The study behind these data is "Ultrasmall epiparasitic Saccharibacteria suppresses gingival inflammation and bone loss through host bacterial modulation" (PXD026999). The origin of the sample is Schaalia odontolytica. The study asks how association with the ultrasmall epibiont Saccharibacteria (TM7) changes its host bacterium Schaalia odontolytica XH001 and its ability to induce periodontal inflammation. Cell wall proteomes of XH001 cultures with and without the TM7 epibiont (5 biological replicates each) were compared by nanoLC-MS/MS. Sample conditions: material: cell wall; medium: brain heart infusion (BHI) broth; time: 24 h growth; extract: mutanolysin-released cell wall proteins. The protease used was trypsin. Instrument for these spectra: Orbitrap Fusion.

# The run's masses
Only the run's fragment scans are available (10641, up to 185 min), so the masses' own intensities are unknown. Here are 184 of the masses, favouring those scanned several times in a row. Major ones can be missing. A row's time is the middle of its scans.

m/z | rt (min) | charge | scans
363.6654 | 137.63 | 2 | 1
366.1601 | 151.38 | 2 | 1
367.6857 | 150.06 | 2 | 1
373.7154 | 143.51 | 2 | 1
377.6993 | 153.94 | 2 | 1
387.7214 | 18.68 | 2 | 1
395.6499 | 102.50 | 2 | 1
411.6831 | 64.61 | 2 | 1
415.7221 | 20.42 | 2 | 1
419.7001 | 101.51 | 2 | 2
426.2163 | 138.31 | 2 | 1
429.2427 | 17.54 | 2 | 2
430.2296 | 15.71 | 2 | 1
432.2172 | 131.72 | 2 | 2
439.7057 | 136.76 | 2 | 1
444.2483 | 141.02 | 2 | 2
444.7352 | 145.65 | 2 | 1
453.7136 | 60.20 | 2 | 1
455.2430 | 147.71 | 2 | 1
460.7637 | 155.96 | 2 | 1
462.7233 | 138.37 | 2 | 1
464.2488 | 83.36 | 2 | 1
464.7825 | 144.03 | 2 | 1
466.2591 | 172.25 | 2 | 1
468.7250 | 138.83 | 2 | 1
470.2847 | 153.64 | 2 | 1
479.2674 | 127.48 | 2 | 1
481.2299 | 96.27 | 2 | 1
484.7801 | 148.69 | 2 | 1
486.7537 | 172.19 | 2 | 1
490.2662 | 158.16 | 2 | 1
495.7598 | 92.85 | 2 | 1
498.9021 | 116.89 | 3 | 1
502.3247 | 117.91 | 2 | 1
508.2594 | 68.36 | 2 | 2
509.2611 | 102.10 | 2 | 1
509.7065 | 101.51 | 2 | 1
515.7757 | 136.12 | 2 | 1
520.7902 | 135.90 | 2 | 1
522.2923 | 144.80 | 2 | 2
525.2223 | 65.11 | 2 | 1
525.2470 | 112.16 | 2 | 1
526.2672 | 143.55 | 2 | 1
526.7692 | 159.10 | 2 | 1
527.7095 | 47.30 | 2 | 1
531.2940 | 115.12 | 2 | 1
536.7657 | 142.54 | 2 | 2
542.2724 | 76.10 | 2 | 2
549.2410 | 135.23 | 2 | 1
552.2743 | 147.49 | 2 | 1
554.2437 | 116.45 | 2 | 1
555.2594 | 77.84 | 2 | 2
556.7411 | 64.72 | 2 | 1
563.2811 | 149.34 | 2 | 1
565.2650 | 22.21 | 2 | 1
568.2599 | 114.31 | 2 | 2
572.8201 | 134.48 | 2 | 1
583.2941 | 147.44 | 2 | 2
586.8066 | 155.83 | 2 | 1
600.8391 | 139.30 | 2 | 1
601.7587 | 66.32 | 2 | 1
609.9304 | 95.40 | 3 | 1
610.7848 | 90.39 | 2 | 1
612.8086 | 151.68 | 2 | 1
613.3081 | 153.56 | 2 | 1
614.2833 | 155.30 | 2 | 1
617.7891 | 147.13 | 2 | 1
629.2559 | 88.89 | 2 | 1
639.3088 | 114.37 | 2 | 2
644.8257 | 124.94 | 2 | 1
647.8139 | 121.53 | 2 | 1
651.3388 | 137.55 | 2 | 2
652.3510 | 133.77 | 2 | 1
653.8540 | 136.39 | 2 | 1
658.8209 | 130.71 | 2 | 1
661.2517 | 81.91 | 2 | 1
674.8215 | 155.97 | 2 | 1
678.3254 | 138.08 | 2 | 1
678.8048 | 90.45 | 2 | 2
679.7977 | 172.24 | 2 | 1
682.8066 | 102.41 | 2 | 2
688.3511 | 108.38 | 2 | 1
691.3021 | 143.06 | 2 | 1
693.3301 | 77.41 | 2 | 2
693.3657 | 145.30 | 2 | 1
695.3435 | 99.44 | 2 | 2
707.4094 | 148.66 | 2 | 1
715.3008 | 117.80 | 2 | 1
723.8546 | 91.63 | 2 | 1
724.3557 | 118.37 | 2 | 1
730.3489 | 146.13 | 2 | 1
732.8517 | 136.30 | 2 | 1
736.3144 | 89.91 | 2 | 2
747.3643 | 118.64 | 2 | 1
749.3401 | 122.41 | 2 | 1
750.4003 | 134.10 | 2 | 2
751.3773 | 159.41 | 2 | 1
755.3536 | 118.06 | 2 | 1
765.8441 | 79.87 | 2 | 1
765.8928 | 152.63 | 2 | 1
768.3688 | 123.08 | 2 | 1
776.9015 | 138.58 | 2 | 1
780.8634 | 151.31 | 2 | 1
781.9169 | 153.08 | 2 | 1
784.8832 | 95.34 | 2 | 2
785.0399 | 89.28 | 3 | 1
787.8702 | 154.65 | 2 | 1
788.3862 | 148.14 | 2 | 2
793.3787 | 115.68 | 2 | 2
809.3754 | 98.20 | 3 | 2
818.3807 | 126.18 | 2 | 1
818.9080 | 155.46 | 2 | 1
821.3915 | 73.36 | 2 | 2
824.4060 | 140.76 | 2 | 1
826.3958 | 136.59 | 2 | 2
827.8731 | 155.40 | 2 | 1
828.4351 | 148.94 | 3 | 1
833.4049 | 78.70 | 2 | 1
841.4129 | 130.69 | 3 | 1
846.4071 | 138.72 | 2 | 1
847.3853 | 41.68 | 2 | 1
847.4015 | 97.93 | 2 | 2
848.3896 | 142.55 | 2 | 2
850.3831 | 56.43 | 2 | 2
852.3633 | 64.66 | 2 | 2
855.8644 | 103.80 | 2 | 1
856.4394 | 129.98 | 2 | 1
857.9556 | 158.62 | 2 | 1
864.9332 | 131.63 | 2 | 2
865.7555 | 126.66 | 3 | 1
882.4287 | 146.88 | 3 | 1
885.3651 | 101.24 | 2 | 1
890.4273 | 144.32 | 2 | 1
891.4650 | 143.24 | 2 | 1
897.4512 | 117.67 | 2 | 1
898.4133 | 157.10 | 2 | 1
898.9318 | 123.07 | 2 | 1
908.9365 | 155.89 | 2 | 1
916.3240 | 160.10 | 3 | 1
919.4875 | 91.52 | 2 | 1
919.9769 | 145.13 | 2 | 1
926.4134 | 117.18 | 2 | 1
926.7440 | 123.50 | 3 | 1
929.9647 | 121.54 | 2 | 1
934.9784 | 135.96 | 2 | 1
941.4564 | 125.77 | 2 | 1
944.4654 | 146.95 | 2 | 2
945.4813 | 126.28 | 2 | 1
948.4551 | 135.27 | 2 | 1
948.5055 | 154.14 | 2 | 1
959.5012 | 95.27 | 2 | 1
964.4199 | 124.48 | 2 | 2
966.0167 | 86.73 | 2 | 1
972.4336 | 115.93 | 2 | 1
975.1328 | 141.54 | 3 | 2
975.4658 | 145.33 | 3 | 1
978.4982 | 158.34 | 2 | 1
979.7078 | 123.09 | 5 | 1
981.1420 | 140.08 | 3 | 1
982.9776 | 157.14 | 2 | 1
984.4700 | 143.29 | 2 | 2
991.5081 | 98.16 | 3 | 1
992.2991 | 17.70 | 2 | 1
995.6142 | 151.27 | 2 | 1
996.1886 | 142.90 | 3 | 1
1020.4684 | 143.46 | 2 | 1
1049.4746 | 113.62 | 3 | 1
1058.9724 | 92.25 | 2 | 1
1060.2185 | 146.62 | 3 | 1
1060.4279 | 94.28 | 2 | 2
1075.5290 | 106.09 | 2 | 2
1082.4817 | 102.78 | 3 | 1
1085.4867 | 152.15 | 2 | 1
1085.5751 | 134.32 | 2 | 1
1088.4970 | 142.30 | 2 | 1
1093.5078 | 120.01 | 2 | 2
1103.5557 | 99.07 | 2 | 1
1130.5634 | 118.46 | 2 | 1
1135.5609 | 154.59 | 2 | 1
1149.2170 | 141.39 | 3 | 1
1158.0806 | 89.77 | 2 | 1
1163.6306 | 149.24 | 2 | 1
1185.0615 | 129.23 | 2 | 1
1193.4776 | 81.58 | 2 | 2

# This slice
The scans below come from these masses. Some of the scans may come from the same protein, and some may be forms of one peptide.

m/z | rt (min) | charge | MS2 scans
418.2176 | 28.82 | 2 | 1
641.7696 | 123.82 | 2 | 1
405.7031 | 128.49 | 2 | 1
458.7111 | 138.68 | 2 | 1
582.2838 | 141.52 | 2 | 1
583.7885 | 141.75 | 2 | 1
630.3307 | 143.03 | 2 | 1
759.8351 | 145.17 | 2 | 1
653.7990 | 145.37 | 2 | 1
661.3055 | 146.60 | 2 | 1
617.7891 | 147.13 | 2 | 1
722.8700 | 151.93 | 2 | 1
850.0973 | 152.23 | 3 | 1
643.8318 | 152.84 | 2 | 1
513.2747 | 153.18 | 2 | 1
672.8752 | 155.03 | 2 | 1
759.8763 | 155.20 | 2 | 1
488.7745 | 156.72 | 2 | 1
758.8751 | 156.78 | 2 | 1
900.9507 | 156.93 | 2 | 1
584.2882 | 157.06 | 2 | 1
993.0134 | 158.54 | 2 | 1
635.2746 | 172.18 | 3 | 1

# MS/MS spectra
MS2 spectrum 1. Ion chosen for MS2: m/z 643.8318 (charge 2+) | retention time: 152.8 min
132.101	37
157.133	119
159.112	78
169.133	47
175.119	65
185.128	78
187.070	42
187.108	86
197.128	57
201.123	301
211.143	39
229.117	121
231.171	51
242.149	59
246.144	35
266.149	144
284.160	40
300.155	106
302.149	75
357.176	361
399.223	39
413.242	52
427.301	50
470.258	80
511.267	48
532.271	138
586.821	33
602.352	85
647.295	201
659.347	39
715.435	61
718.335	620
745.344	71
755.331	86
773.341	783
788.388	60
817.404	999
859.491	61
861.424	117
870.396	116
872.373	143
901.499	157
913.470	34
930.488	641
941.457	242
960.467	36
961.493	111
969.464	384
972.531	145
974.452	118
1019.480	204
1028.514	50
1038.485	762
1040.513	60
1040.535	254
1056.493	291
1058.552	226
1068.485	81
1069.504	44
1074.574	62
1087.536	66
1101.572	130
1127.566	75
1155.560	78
Candidate: DIQIVADEIDR
Certainty: confident, 99%
Peak annotations:
y1: 175.119
y4: 532.271
y5: 647.295
y6: 718.335
y7: 817.404
y8: 930.488
y9: 1058.552
b2: 229.117
b3: 357.176
b4: 470.258
y9-18: 1040.535
a2: 201.123
internal AD: 187.070
internal IQ: 242.149
internal IVAD: 399.223

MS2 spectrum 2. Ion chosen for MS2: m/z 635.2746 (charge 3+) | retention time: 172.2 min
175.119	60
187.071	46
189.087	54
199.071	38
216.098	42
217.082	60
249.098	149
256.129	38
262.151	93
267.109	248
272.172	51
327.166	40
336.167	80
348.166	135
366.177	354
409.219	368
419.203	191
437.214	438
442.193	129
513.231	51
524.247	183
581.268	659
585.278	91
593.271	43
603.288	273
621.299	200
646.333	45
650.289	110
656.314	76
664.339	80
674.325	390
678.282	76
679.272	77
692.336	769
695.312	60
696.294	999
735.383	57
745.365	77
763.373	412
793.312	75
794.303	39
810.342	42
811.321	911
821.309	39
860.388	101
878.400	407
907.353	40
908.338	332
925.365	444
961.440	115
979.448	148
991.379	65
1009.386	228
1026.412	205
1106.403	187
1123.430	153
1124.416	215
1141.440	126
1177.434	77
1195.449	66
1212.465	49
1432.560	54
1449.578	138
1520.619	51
Candidate: EHVAPSAADTNDN[Deamidated]GDFSR
Certainty: confident, 99%
Peak annotations:
y1: 175.119
y2: 262.151
y3: 409.219
y4: 524.247
y5: 581.268
y6: 696.294
y7: 811.321
y8: 925.365
y9: 1026.412
y10: 1141.440
b2: 267.109
b3: 366.177
b4: 437.214
b6: 621.299
b7: 692.336
b8: 763.373
b9: 878.400
b10: 979.448
y6-18: 678.282
y6-17: 679.272
y7-18: 793.312
y8-18: 907.353
y8-17: 908.338
y9-17: 1009.386
y10-18: 1123.430
y10-17: 1124.416
y11-17: 1195.449
y14-18: 1449.578
y15-18: 1520.619
b2-18: 249.098
b3-18: 348.166
b4-18: 419.203
b6-18: 603.288
b7-18: 674.325
b8-18: 745.365
b9-18: 860.388
b10-18: 961.440
a7: 664.339
a8: 735.383
internal AD: 187.071
internal DT-28: 189.087
internal DT-18: 199.071
internal TN: 216.098
internal DT: 217.082
internal APS: 256.129
internal APSA: 327.166
internal PSAAD: 442.193

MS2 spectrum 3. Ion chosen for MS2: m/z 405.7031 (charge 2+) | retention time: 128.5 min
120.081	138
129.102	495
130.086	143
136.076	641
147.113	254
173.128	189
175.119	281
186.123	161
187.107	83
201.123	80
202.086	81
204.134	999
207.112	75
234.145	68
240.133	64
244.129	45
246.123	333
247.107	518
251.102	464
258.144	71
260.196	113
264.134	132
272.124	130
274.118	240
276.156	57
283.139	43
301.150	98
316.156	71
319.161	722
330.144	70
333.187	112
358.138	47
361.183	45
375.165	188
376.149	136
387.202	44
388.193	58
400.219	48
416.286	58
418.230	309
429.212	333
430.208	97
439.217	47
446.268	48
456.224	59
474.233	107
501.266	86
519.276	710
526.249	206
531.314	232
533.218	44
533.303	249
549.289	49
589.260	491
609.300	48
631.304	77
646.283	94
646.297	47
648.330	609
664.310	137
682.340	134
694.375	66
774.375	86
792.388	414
Candidate: QYTVDGK
Certainty: confident, 99%
Peak annotations:
y1: 147.113
y2: 204.134
y3: 319.161
y4: 418.230
y5: 519.276
y6: 682.340
y1-18: 129.102
y1-17: 130.086
y2-18: 186.123
y2-17: 187.107
y3-18: 301.150
y4-18: 400.219
y5-18: 501.266
b2-18: 274.118
b3-18: 375.165
b3-17: 376.149
b4-18: 474.233
b5-18: 589.260
b6-18: 646.283
a2: 264.134
internal TV-28: 173.128
internal TV: 201.123
internal VDG: 272.124
imm Y: 136.076

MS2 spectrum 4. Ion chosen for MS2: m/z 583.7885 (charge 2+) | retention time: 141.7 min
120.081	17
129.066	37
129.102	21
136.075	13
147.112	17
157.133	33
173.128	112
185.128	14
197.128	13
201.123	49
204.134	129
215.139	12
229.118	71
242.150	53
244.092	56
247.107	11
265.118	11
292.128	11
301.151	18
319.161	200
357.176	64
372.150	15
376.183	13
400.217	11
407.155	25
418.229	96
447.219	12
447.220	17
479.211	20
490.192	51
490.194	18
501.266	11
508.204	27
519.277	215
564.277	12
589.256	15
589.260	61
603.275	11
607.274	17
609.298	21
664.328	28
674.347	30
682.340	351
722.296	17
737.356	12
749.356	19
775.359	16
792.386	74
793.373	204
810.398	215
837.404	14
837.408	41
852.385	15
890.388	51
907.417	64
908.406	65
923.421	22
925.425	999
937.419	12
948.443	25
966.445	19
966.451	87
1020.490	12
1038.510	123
Against scan 3, this peptide measures about 356.17 Da heavier. The peaks in common include scan 3's y1, y2, y3, y4, y5 and y6.
Candidate: GAIDQYTVDGK
Certainty: confident, 99%
Peak annotations:
y1: 147.112
y2: 204.134
y3: 319.161
y4: 418.229
y5: 519.277
y6: 682.340
y7: 810.398
y8: 925.425
y9: 1038.510
b2: 129.066
b3: 242.150
b4: 357.176
y1-18: 129.102
y3-18: 301.151
y4-18: 400.217
y5-18: 501.266
y6-18: 664.328
y7-18: 792.386
y7-17: 793.373
y8-18: 907.417
y8-17: 908.406
y9-18: 1020.490
internal AI-28: 157.133
internal TV-28: 173.128
internal AI: 185.128
internal TV: 201.123
internal ID: 229.118
internal DQ: 244.092
internal YT-18: 247.107
internal YT: 265.118
internal QY: 292.128
internal DQY: 407.155
internal YTVD: 479.211
internal DQYT: 508.204
imm Y: 136.075

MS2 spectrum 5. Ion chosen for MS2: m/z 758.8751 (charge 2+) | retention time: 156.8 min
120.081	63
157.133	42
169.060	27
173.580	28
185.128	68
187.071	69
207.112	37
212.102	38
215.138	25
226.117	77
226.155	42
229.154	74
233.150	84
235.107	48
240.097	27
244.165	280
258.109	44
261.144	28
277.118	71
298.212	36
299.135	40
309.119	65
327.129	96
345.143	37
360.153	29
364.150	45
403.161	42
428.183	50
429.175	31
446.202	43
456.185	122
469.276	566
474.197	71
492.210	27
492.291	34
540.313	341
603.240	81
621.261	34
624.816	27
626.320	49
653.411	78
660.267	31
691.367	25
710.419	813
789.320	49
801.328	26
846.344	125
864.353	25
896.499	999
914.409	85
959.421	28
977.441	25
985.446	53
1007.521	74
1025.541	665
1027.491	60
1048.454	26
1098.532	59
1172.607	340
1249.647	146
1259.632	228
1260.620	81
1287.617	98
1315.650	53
Candidate: EGASFEWGLAPQPK
Certainty: confident, 99%
Peak annotations:
y2: 244.165
y4: 469.276
y5: 540.313
y7: 710.419
y8: 896.499
y9: 1025.541
y10: 1172.607
y11: 1259.632
b2: 187.071
b3: 258.109
b4: 345.143
b5: 492.210
b8: 864.353
b9: 977.441
y2-18: 226.155
y9-18: 1007.521
b2-18: 169.060
b3-18: 240.097
b4-18: 327.129
b5-18: 474.197
b6-18: 603.240
b7-18: 789.320
b8-18: 846.344
b9-18: 959.421
internal LA-28: 157.133
internal LA: 185.128
internal SF-28: 207.112
internal PQ: 226.117
internal SF: 235.107
internal FE: 277.118
internal SFE: 364.150
imm F: 120.081

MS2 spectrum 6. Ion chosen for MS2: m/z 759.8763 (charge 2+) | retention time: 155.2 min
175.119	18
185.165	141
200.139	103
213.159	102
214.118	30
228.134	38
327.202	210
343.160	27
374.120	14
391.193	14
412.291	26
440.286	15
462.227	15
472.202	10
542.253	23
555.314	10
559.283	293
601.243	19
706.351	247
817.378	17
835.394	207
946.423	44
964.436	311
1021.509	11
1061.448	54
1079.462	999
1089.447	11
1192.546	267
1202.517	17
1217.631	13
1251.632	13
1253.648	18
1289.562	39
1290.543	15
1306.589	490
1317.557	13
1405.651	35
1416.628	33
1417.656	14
Candidate: IVNIDEEFPASER
Certainty: confident, 99%
Peak annotations:
y1: 175.119
y3: 391.193
y4: 462.227
y5: 559.283
y6: 706.351
y7: 835.394
y8: 964.436
y9: 1079.462
y10: 1192.546
y11: 1306.589
y12: 1405.651
b2: 213.159
b3: 327.202
b4: 440.286
b5: 555.314
y5-17: 542.253
y7-18: 817.378
y8-18: 946.423
y9-18: 1061.448
y11-17: 1289.562
a2: 185.165
a4: 412.291
internal NI-28: 200.139
internal VN: 214.118
internal NI: 228.134
internal NID: 343.160
internal DEE: 374.120
internal NIDE: 472.202

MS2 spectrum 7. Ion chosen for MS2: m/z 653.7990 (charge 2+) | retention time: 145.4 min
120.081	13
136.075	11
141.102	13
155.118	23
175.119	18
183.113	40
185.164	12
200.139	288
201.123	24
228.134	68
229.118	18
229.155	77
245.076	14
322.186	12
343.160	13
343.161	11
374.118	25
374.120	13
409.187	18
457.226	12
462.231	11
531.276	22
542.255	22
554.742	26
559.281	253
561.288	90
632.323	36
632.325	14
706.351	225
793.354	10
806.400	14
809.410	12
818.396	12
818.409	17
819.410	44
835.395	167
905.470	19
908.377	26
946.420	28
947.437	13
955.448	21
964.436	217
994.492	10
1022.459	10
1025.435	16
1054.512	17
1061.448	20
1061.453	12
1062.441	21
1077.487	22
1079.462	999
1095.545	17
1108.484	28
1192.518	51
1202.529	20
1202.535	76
Compared with scan 6, this peptide measures about 212.15 Da lighter. The peaks in common include scan 6's y1, y4, y5, y6, y7, y8 and y9. Moved by the same mass: scan 6's b4 to 228.134 (b2 here), b5 to 343.161 (b3 here).
Candidate: NIDEEFPASER
Certainty: confident, 99%
Peak annotations:
y1: 175.119
y4: 462.231
y5: 559.281
y6: 706.351
y7: 835.395
y8: 964.436
y9: 1079.462
b2: 228.134
b3: 343.161
y5-17: 542.255
y8-18: 946.420
y9-18: 1061.453
y9-17: 1062.441
a2: 200.139
internal ID-28: 201.123
internal ID: 229.118
internal DE: 245.076
internal DEE: 374.120
imm F: 120.081

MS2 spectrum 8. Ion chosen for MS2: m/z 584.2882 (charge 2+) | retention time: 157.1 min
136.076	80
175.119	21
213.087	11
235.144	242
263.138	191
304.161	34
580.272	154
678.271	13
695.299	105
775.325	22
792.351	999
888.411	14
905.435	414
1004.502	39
Candidate: YVLPDFEER
Certainty: confident, 99%
Peak annotations:
y1: 175.119
y2: 304.161
y4: 580.272
y5: 695.299
y6: 792.351
y7: 905.435
y8: 1004.502
b2: 263.138
y5-17: 678.271
y6-17: 775.325
y7-17: 888.411
a2: 235.144
internal PD: 213.087
imm Y: 136.076

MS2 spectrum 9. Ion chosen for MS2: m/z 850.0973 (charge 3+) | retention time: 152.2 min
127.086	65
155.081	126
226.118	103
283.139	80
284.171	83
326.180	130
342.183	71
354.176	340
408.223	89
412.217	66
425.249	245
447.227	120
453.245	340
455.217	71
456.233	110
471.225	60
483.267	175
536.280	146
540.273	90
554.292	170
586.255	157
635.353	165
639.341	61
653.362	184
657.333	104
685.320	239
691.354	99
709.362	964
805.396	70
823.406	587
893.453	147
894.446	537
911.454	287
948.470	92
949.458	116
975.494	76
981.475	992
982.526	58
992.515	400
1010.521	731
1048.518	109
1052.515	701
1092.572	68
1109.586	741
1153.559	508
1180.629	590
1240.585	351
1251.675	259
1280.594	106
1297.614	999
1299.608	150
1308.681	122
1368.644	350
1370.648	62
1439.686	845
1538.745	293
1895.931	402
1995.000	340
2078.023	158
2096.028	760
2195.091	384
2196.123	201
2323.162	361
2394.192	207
Candidate: GPAGAVTVGNSVVAAGSTASANPEAQHK
Certainty: probable, 90%
Also possible: PGAGAVTVGNSVVAAGSTASANPEAQHK - unlikely, 10%
These differ by one swap of neighbours.
Peak annotations, taking the likeliest candidate:
y2: 284.171
y4: 483.267
y6: 709.362
y7: 823.406
y8: 894.446
y9: 981.475
y10: 1052.515
y11: 1153.559
y12: 1240.585
y13: 1297.614
y14: 1368.644
y15: 1439.686
y16: 1538.745
y20: 1895.931
y20^2: 948.470
y21: 1995.000
y22: 2096.028
y22^2: 1048.518
y23: 2195.091
y25: 2323.162
y26: 2394.192
b2: 155.081
b3: 226.118
b4: 283.139
b5: 354.176
b6: 453.245
b7: 554.292
b8: 653.362
b11: 911.454
b12: 1010.521
b13: 1109.586
b14: 1180.629
b15: 1251.675
b16: 1308.681
y6-18: 691.354
y7-18: 805.396
y13-17: 1280.594
y22-18: 2078.023
b7-18: 536.280
b8-18: 635.353
b11-18: 893.453
b12-18: 992.515
b13-17: 1092.572
a2: 127.086
a5: 326.180
a6: 425.249
a12: 982.526

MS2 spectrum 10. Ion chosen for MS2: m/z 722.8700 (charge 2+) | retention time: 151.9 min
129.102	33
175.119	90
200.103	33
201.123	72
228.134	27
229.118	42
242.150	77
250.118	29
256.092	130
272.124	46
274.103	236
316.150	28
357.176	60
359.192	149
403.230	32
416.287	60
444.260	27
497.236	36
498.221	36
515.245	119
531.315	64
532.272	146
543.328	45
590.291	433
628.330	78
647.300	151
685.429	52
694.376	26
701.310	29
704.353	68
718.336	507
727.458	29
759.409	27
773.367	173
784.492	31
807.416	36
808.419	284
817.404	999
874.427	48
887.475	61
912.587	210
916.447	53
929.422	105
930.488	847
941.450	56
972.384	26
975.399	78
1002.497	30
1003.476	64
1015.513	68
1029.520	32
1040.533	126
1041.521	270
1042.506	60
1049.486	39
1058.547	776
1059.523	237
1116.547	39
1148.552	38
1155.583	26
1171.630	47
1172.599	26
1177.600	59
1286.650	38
Against scan 1, this peptide measures about 158.08 Da heavier. Recurring here: scan 1's y1, y4, y5, y6, y7, y8 and y9. Moved by the same mass: scan 1's b3 to 515.245 (b5 here), b4 to 628.330 (b6 here).
Candidate: ASDIQIVADEIDR
Certainty: confident, 99%
Peak annotations:
y1: 175.119
y3: 403.230
y4: 532.272
y5: 647.300
y6: 718.336
y7: 817.404
y8: 930.488
y9: 1058.547
y10: 1171.630
y11: 1286.650
b3: 274.103
b5: 515.245
b6: 628.330
b10: 1042.506
b11: 1155.583
y6-17: 701.310
y9-18: 1040.533
y9-17: 1041.521
b3-18: 256.092
b5-18: 497.236
b5-17: 498.221
internal DI-28: 201.123
internal DI: 229.118
internal IQ: 242.150
internal SDI: 316.150
internal DIQ: 357.176

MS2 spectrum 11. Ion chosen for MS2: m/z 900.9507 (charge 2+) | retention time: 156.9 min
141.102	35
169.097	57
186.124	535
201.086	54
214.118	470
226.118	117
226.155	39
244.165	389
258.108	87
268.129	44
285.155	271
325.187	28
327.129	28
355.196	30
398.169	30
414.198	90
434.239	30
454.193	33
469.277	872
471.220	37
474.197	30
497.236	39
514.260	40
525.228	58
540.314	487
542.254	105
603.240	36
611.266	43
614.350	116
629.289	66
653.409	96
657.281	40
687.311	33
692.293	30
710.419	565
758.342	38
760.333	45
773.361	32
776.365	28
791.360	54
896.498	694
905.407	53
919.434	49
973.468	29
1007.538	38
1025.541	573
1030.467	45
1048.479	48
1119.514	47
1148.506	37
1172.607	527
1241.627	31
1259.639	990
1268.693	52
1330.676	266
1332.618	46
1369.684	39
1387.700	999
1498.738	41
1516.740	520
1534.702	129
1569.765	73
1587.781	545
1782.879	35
Compared with scan 5, the neutral mass is about 284.15 Da heavier. Shared peaks include scan 5's y2, y4, y5, y7, y8, y9, y10 and y11. Moved by the same mass: scan 5's b2 to 471.220 (b5 here), b3 to 542.254 (b6 here), b4 to 629.289 (b7 here), b8 to 1148.506 (b11 here).
Candidate: NVAEGASFEWGLAPQPK
Certainty: confident, 99%
Peak annotations:
y2: 244.165
y4: 469.277
y5: 540.314
y7: 710.419
y8: 896.498
y9: 1025.541
y10: 1172.607
y11: 1259.639
y12: 1330.676
y13: 1387.700
y14: 1516.740
y15: 1587.781
b2: 214.118
b3: 285.155
b4: 414.198
b5: 471.220
b6: 542.254
b7: 629.289
b9: 905.407
b11: 1148.506
b13: 1332.618
y2-18: 226.155
y3-17: 355.196
y9-18: 1007.538
y11-18: 1241.627
y13-18: 1369.684
y14-18: 1498.738
y15-18: 1569.765
b3-17: 268.129
b5-17: 454.193
b6-17: 525.228
b8-18: 758.342
a2: 186.124
a6: 514.260
internal AP-28: 141.102
internal AP: 169.097
internal AE: 201.086
internal PQ: 226.118
internal AEG: 258.108

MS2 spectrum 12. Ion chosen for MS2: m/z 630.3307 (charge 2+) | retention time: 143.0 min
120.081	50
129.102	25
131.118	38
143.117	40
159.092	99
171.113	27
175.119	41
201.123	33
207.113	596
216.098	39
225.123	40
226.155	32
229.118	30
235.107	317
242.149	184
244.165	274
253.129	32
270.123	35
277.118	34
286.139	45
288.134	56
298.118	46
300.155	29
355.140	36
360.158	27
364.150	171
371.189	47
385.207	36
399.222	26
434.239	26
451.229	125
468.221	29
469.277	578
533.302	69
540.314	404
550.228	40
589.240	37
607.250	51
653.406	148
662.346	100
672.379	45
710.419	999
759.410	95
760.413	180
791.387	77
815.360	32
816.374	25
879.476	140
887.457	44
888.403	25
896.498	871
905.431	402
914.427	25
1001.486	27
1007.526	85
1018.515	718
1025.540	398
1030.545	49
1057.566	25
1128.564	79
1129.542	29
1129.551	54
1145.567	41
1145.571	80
Relative to scan 5, this peptide measures about 257.09 Da lighter. Recurring here: scan 5's y2, y4, y5, y7, y8 and y9. Moved by the same mass: that scan's b8 to 607.250 (b5 here).
Candidate: SFEWGLAPQPK
Certainty: probable, 90%
Peak annotations:
y2: 244.165
y4: 469.277
y5: 540.314
y7: 710.419
y8: 896.498
y9: 1025.540
b2: 235.107
b3: 364.150
b4: 550.228
b5: 607.250
y1-18: 129.102
y2-18: 226.155
y8-17: 879.476
y9-18: 1007.526
b5-18: 589.240
a2: 207.113
internal GL-28: 143.117
internal GL: 171.113
internal GLA: 242.149
internal FE: 277.118
imm F: 120.081
imm W: 159.092

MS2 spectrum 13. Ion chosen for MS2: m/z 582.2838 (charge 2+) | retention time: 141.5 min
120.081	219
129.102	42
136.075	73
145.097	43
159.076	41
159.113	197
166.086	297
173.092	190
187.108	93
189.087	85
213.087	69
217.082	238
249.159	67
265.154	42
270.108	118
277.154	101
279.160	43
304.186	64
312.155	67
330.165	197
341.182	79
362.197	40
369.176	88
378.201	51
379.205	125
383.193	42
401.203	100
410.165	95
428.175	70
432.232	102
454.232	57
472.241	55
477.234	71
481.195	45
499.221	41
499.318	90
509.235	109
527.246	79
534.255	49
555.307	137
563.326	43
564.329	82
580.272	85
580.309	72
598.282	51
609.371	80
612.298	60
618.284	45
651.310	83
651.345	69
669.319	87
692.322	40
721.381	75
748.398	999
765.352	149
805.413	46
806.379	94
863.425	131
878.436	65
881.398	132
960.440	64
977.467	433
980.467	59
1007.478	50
Candidate: SELAAGTGPDVF
Certainty: confident, 99%
Peak annotations:
y1: 166.086
y2: 265.154
y4: 477.234
y5: 534.255
y7: 692.322
b2: 217.082
b3: 330.165
b4: 401.203
b5: 472.241
b3-18: 312.155
b4-18: 383.193
b5-18: 454.232
b7-18: 612.298
b8-18: 669.319
b10-18: 881.398
b11-18: 980.467
a2: 189.087
internal GPD: 270.108
internal GPDV: 369.176
imm F: 120.081

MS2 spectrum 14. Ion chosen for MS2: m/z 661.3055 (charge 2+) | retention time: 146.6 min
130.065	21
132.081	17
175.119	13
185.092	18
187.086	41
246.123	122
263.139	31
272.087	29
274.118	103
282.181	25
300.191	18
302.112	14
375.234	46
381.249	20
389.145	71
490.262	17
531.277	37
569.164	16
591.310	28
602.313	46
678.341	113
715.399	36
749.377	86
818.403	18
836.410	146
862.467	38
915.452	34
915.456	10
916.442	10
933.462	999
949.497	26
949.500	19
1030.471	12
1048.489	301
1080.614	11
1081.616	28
Candidate: SWDPSASTDSLR
Certainty: confident, 99%
Peak annotations:
y1: 175.119
y3: 375.234
y4: 490.262
y5: 591.310
y6: 678.341
y7: 749.377
y8: 836.410
y9: 933.462
y10: 1048.489
b2: 274.118
b3: 389.145
y8-18: 818.403
y9-18: 915.452
y9-17: 916.442
y10-18: 1030.471
a2: 246.123
internal PS: 185.092
internal WD: 302.112

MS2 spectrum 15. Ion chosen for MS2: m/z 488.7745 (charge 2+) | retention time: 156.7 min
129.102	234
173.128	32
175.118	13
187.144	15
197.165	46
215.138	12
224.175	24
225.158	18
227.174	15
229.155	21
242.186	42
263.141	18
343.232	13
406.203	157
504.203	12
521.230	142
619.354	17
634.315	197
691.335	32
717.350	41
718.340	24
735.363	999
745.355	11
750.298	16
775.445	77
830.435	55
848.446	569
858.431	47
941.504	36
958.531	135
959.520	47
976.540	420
Candidate: KLTLDSSGR
Certainty: confident, 99%
Peak annotations:
y1: 175.118
y4: 406.203
y5: 521.230
y6: 634.315
y7: 735.363
y8: 848.446
b2: 242.186
b3: 343.232
y5-17: 504.203
y7-18: 717.350
y7-17: 718.340
y8-18: 830.435
b2-18: 224.175
b2-17: 225.158
precursor: 976.540
internal LT-28: 187.144
internal LT: 215.138

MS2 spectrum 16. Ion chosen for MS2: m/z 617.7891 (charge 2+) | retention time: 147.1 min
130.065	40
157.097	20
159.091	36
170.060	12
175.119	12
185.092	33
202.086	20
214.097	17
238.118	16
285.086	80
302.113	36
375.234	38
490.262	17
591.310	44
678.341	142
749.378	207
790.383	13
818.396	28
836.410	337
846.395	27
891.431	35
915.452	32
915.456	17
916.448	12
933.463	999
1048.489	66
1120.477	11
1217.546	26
Relative to scan 14, the neutral mass is about 87.03 Da lighter. Recurring here: scan 14's y3, y4, y5, y6, y7, y8, y9 and y10. Shifted by that mass: scan 14's b3 to 302.113 (b2 here).
Candidate: WDPSASTDSLR
Certainty: confident, 99%
Peak annotations:
y1: 175.119
y3: 375.234
y4: 490.262
y5: 591.310
y6: 678.341
y7: 749.378
y8: 836.410
y9: 933.463
y10: 1048.489
b2: 302.113
y8-18: 818.396
y9-18: 915.452
internal PS-28: 157.097
internal PS: 185.092
imm W: 159.091
y9-18 13C: 916.448

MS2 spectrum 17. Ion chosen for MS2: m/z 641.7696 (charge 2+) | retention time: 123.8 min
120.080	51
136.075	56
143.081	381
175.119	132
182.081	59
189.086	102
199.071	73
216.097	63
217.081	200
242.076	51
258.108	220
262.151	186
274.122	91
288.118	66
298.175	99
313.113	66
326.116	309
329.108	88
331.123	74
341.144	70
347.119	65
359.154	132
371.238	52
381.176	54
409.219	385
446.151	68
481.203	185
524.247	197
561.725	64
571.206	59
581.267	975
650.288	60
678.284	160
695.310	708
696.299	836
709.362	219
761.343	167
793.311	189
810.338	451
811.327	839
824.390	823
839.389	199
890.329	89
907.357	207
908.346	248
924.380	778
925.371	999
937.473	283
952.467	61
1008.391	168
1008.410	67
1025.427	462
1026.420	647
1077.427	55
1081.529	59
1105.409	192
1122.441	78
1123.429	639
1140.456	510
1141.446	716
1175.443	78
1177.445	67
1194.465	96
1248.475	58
Compared with scan 2, the neutral mass is about 621.28 Da lighter. The peaks in common include scan 2's y1, y2, y3, y4 and y5.
Candidate: AADTNDNGDFSR
Certainty: confident, 99%
Peak annotations:
y1: 175.119
y2: 262.151
y3: 409.219
y4: 524.247
y5: 581.267
y6: 695.310
y7: 810.338
y8: 924.380
y9: 1025.427
y10: 1140.456
b2: 143.081
b3: 258.108
b4: 359.154
y6-17: 678.284
y7-17: 793.311
y8-17: 907.357
y9-17: 1008.410
y10-18: 1122.441
y10-17: 1123.429
y10-18^2: 561.725
y11-17: 1194.465
b4-18: 341.144
internal DT-28: 189.086
internal DT-18: 199.071
internal TN: 216.097
internal DT: 217.081
internal ADT: 288.118
internal DTN-18: 313.113
internal DTN: 331.123
internal DTND: 446.151
imm F: 120.080

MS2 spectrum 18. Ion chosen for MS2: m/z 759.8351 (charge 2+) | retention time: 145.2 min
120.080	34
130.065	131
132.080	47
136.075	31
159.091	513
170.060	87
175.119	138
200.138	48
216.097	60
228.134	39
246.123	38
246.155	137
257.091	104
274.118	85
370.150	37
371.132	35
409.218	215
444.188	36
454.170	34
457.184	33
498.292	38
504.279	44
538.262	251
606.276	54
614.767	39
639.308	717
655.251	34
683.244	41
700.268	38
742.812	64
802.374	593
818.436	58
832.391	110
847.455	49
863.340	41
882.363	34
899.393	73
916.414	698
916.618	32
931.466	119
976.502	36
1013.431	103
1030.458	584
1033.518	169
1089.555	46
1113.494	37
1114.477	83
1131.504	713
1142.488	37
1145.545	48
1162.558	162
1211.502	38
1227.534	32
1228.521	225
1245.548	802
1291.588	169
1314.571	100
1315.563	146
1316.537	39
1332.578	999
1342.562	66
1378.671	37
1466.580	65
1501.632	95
Candidate: WSNTNNYTEYAR
Certainty: confident, 99%
Peak annotations:
y1: 175.119
y2: 246.155
y3: 409.218
y4: 538.262
y5: 639.308
y6: 802.374
y7: 916.414
y8: 1030.458
y9: 1131.504
y10: 1245.548
y11: 1332.578
b2: 274.118
y7-17: 899.393
y8-17: 1013.431
y9-18: 1113.494
y9-17: 1114.477
y10-18: 1227.534
y10-17: 1228.521
y10-17^2: 614.767
y11-18: 1314.571
y11-17: 1315.563
b3-18: 370.150
b3-17: 371.132
b6-17: 700.268
a2: 246.123
internal NT: 216.097
imm Y: 136.075
imm W: 159.091

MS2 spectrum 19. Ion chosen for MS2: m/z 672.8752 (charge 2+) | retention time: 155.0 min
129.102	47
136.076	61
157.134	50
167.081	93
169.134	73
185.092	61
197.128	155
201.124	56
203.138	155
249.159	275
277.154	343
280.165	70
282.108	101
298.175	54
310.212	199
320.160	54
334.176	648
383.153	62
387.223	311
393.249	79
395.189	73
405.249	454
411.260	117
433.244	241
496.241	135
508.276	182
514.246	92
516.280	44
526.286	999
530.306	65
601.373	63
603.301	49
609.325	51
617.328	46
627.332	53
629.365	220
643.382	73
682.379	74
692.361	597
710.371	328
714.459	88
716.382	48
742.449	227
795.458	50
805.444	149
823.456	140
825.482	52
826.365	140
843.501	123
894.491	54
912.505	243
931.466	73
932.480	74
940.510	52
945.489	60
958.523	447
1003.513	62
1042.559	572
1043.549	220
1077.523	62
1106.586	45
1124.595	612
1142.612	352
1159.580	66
Candidate: LYGVPVLTDPSIA
Certainty: confident, 99%
Peak annotations:
y2: 203.138
y4: 387.223
y6: 603.301
y7: 716.382
y9: 912.505
b2: 277.154
b3: 334.176
b4: 433.244
b6: 629.365
b7: 742.449
b8: 843.501
b9: 958.523
b11: 1142.612
y9-18: 894.491
b8-18: 825.482
b9-18: 940.510
b11-18: 1124.595
a2: 249.159
a4: 405.249
a6: 601.373
a7: 714.459
internal PS-18: 167.081
internal VP-28: 169.134
internal PS: 185.092
internal VP: 197.128
internal SI: 201.124
internal PSI-18: 280.165
internal PSI: 298.175
internal PVL: 310.212
internal YGV: 320.160
internal PVLT: 411.260
internal PVLTD: 526.286
imm Y: 136.076

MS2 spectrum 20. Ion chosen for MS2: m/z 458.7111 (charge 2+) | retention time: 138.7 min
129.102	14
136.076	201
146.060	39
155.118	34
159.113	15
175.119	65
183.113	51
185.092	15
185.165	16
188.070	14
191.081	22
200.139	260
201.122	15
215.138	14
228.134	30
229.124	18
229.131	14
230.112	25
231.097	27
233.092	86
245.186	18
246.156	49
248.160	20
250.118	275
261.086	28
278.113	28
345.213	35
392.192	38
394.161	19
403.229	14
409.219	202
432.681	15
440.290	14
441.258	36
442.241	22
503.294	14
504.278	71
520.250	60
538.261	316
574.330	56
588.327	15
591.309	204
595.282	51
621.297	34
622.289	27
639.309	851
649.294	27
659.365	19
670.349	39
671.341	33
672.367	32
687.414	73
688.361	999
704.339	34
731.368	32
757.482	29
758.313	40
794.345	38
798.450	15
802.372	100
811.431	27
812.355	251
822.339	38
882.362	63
Relative to scan 18, the neutral mass is about 602.25 Da lighter. Shared peaks include that scan's y1, y2, y3, y4, y5 and y6.
Candidate: NYTEYAR
Certainty: confident, 99%
Peak annotations:
y1: 175.119
y2: 246.156
y3: 409.219
y4: 538.261
y5: 639.309
y6: 802.372
b2: 278.113
y2-17: 229.131
y3-17: 392.192
y4-18: 520.250
y5-18: 621.297
y5-17: 622.289
b2-17: 261.086
a2: 250.118
internal TE: 231.097
internal YTE: 394.161
imm Y: 136.076

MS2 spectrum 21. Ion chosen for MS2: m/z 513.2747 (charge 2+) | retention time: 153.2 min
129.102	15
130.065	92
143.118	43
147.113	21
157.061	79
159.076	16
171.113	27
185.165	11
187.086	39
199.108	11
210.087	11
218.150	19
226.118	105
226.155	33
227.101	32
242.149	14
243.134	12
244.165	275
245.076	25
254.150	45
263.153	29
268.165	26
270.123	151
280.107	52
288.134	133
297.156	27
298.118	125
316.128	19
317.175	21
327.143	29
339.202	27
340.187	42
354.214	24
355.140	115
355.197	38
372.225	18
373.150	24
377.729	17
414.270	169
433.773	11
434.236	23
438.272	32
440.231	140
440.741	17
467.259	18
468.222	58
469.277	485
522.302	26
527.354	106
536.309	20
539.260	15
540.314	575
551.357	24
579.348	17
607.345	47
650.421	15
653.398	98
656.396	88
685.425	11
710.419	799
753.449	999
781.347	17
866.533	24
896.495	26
Relative to scan 12, this peptide measures about 234.11 Da lighter. The peaks in common include scan 12's y2, y4, y5, y7 and y8.
Candidate: EWGLAPQPK
Certainty: confident, 99%
Peak annotations:
y1: 147.113
y2: 244.165
y3: 372.225
y4: 469.277
y5: 540.314
y6: 653.398
y7: 710.419
y8: 896.495
b2: 316.128
b3: 373.150
y1-18: 129.102
y2-18: 226.155
y3-18: 354.214
y3-17: 355.197
b2-18: 298.118
b3-18: 355.140
b4-18: 468.222
b5-18: 539.260
a2: 288.134
internal GL-28: 143.118
internal GL: 171.113
internal PQ: 226.118
internal GLA: 242.149
internal APQ: 297.156
internal GLAP: 339.202

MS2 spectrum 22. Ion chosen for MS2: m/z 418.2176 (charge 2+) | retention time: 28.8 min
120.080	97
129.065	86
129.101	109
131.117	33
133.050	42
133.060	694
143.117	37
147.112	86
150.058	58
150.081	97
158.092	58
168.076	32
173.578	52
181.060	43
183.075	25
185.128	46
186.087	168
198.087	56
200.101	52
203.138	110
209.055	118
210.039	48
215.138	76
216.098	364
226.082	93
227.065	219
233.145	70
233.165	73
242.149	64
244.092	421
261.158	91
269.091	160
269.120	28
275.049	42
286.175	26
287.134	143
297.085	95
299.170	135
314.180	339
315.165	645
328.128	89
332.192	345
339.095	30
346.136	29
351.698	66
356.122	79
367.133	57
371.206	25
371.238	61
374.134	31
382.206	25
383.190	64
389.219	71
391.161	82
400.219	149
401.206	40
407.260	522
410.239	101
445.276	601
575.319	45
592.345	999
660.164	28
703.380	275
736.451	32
Candidate: DQFLQGK
Certainty: probable, 90%
Peak annotations:
y1: 147.112
y3: 332.192
y4: 445.276
y5: 592.345
b2: 244.092
b3: 391.161
y1-18: 129.101
y3-18: 314.180
y3-17: 315.165
y5-17: 575.319
y6-17: 703.380
b2-18: 226.082
b2-17: 227.065
b3-17: 374.134
a2: 216.098
internal QG-28: 158.092
internal QG: 186.087
internal FL-28: 233.165
internal LQ: 242.149
internal FL: 261.158
internal LQG: 299.170
internal QFL: 389.219
imm F: 120.080

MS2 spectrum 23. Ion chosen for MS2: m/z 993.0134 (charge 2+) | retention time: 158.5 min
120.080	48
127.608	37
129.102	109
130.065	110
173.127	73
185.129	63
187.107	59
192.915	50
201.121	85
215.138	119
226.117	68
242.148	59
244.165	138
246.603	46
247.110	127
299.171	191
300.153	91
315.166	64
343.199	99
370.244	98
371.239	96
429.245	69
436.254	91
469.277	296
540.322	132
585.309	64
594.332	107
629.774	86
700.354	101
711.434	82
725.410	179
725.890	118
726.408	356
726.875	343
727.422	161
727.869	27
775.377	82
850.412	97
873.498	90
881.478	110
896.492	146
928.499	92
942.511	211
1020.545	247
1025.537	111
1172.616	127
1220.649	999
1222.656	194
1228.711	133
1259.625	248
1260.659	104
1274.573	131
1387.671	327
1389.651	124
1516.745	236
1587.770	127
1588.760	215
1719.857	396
Relative to scan 11, this peptide measures about 184.13 Da heavier. Recurring here: scan 11's y2, y5, y8, y9, y10, y11 and y15. Shifted by that mass: that scan's b3 to 469.277 (b5 here), b13 to 1516.745 (b15 here).
Candidate: LANVAEGASFEWGLAPQPK
Certainty: confident, 99%
Peak annotations:
y2: 244.165
y5: 540.322
y8: 896.492
y9: 1025.537
y10: 1172.616
y11: 1259.625
y15: 1587.770
b2: 185.129
b3: 299.171
b5: 469.277
b15: 1516.745
y1-18: 129.102
internal GLA: 242.148
internal VAE: 300.153
imm F: 120.080

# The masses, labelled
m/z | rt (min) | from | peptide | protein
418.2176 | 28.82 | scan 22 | DQFLQGK | Extracellular solute-binding protein (A0A857A5Y4)
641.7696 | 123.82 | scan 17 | AADTNDNGDFSR | Extracellular solute-binding protein (A0A857A5Y4)
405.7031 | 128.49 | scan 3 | QYTVDGK | Extracellular solute-binding protein (A0A857A5Y4)
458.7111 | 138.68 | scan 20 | NYTEYAR | Extracellular solute-binding protein (A0A857A5Y4)
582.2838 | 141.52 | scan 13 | SELAAGTGPDVF | Extracellular solute-binding protein (A0A857A5Y4)
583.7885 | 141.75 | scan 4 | GAIDQYTVDGK | Extracellular solute-binding protein (A0A857A5Y4)
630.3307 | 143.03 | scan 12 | SFEWGLAPQPK | Extracellular solute-binding protein (A0A857A5Y4)
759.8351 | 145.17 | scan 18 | WSNTNNYTEYAR | Extracellular solute-binding protein (A0A857A5Y4)
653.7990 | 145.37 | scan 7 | NIDEEFPASER | Extracellular solute-binding protein (A0A857A5Y4)
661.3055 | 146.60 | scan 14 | SWDPSASTDSLR | Extracellular solute-binding protein (A0A857A5Y4)
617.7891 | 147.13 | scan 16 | WDPSASTDSLR | Extracellular solute-binding protein (A0A857A5Y4)
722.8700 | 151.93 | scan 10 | ASDIQIVADEIDR | clpP
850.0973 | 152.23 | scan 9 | GPAGAVTVGNSVVAAGSTASANPEAQHK | Extracellular solute-binding protein (A0A857A5Y4)
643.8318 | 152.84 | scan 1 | DIQIVADEIDR | clpP
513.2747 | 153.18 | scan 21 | EWGLAPQPK | Extracellular solute-binding protein (A0A857A5Y4)
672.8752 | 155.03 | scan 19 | LYGVPVLTDPSIA | Extracellular solute-binding protein (A0A857A5Y4)
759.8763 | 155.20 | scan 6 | IVNIDEEFPASER | Extracellular solute-binding protein (A0A857A5Y4)
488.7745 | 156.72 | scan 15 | KLTLDSSGR | Extracellular solute-binding protein (A0A857A5Y4)
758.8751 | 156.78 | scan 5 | EGASFEWGLAPQPK | Extracellular solute-binding protein (A0A857A5Y4)
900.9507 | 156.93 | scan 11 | NVAEGASFEWGLAPQPK | Extracellular solute-binding protein (A0A857A5Y4)
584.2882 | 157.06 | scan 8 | YVLPDFEER | clpP
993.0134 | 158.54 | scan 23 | LANVAEGASFEWGLAPQPK | Extracellular solute-binding protein (A0A857A5Y4)
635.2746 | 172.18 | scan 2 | EHVAPSAADTNDN[Deamidated]GDFSR | Extracellular solute-binding protein (A0A857A5Y4)

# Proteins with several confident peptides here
- Scans 1, 8 and 10: 3 peptides of ATP-dependent Clp protease proteolytic subunit (clpP, A0A0V8RSQ6). These scans cover residues 19-27 and 151-163 of its 214 residues.
- Scans 2, 3, 4, 5, 6, 7, 9, 11, 12, 13, 14, 15, 16, 17, 18, 19, 20, 21, 22 and 23: 20 peptides of Extracellular solute-binding protein (FOC40_02760, A0A857A5Y4). These scans cover residues 80-103, 107-119, 125-148, 170-181, 186-194, 260-284 and 295-341 of its 440 residues.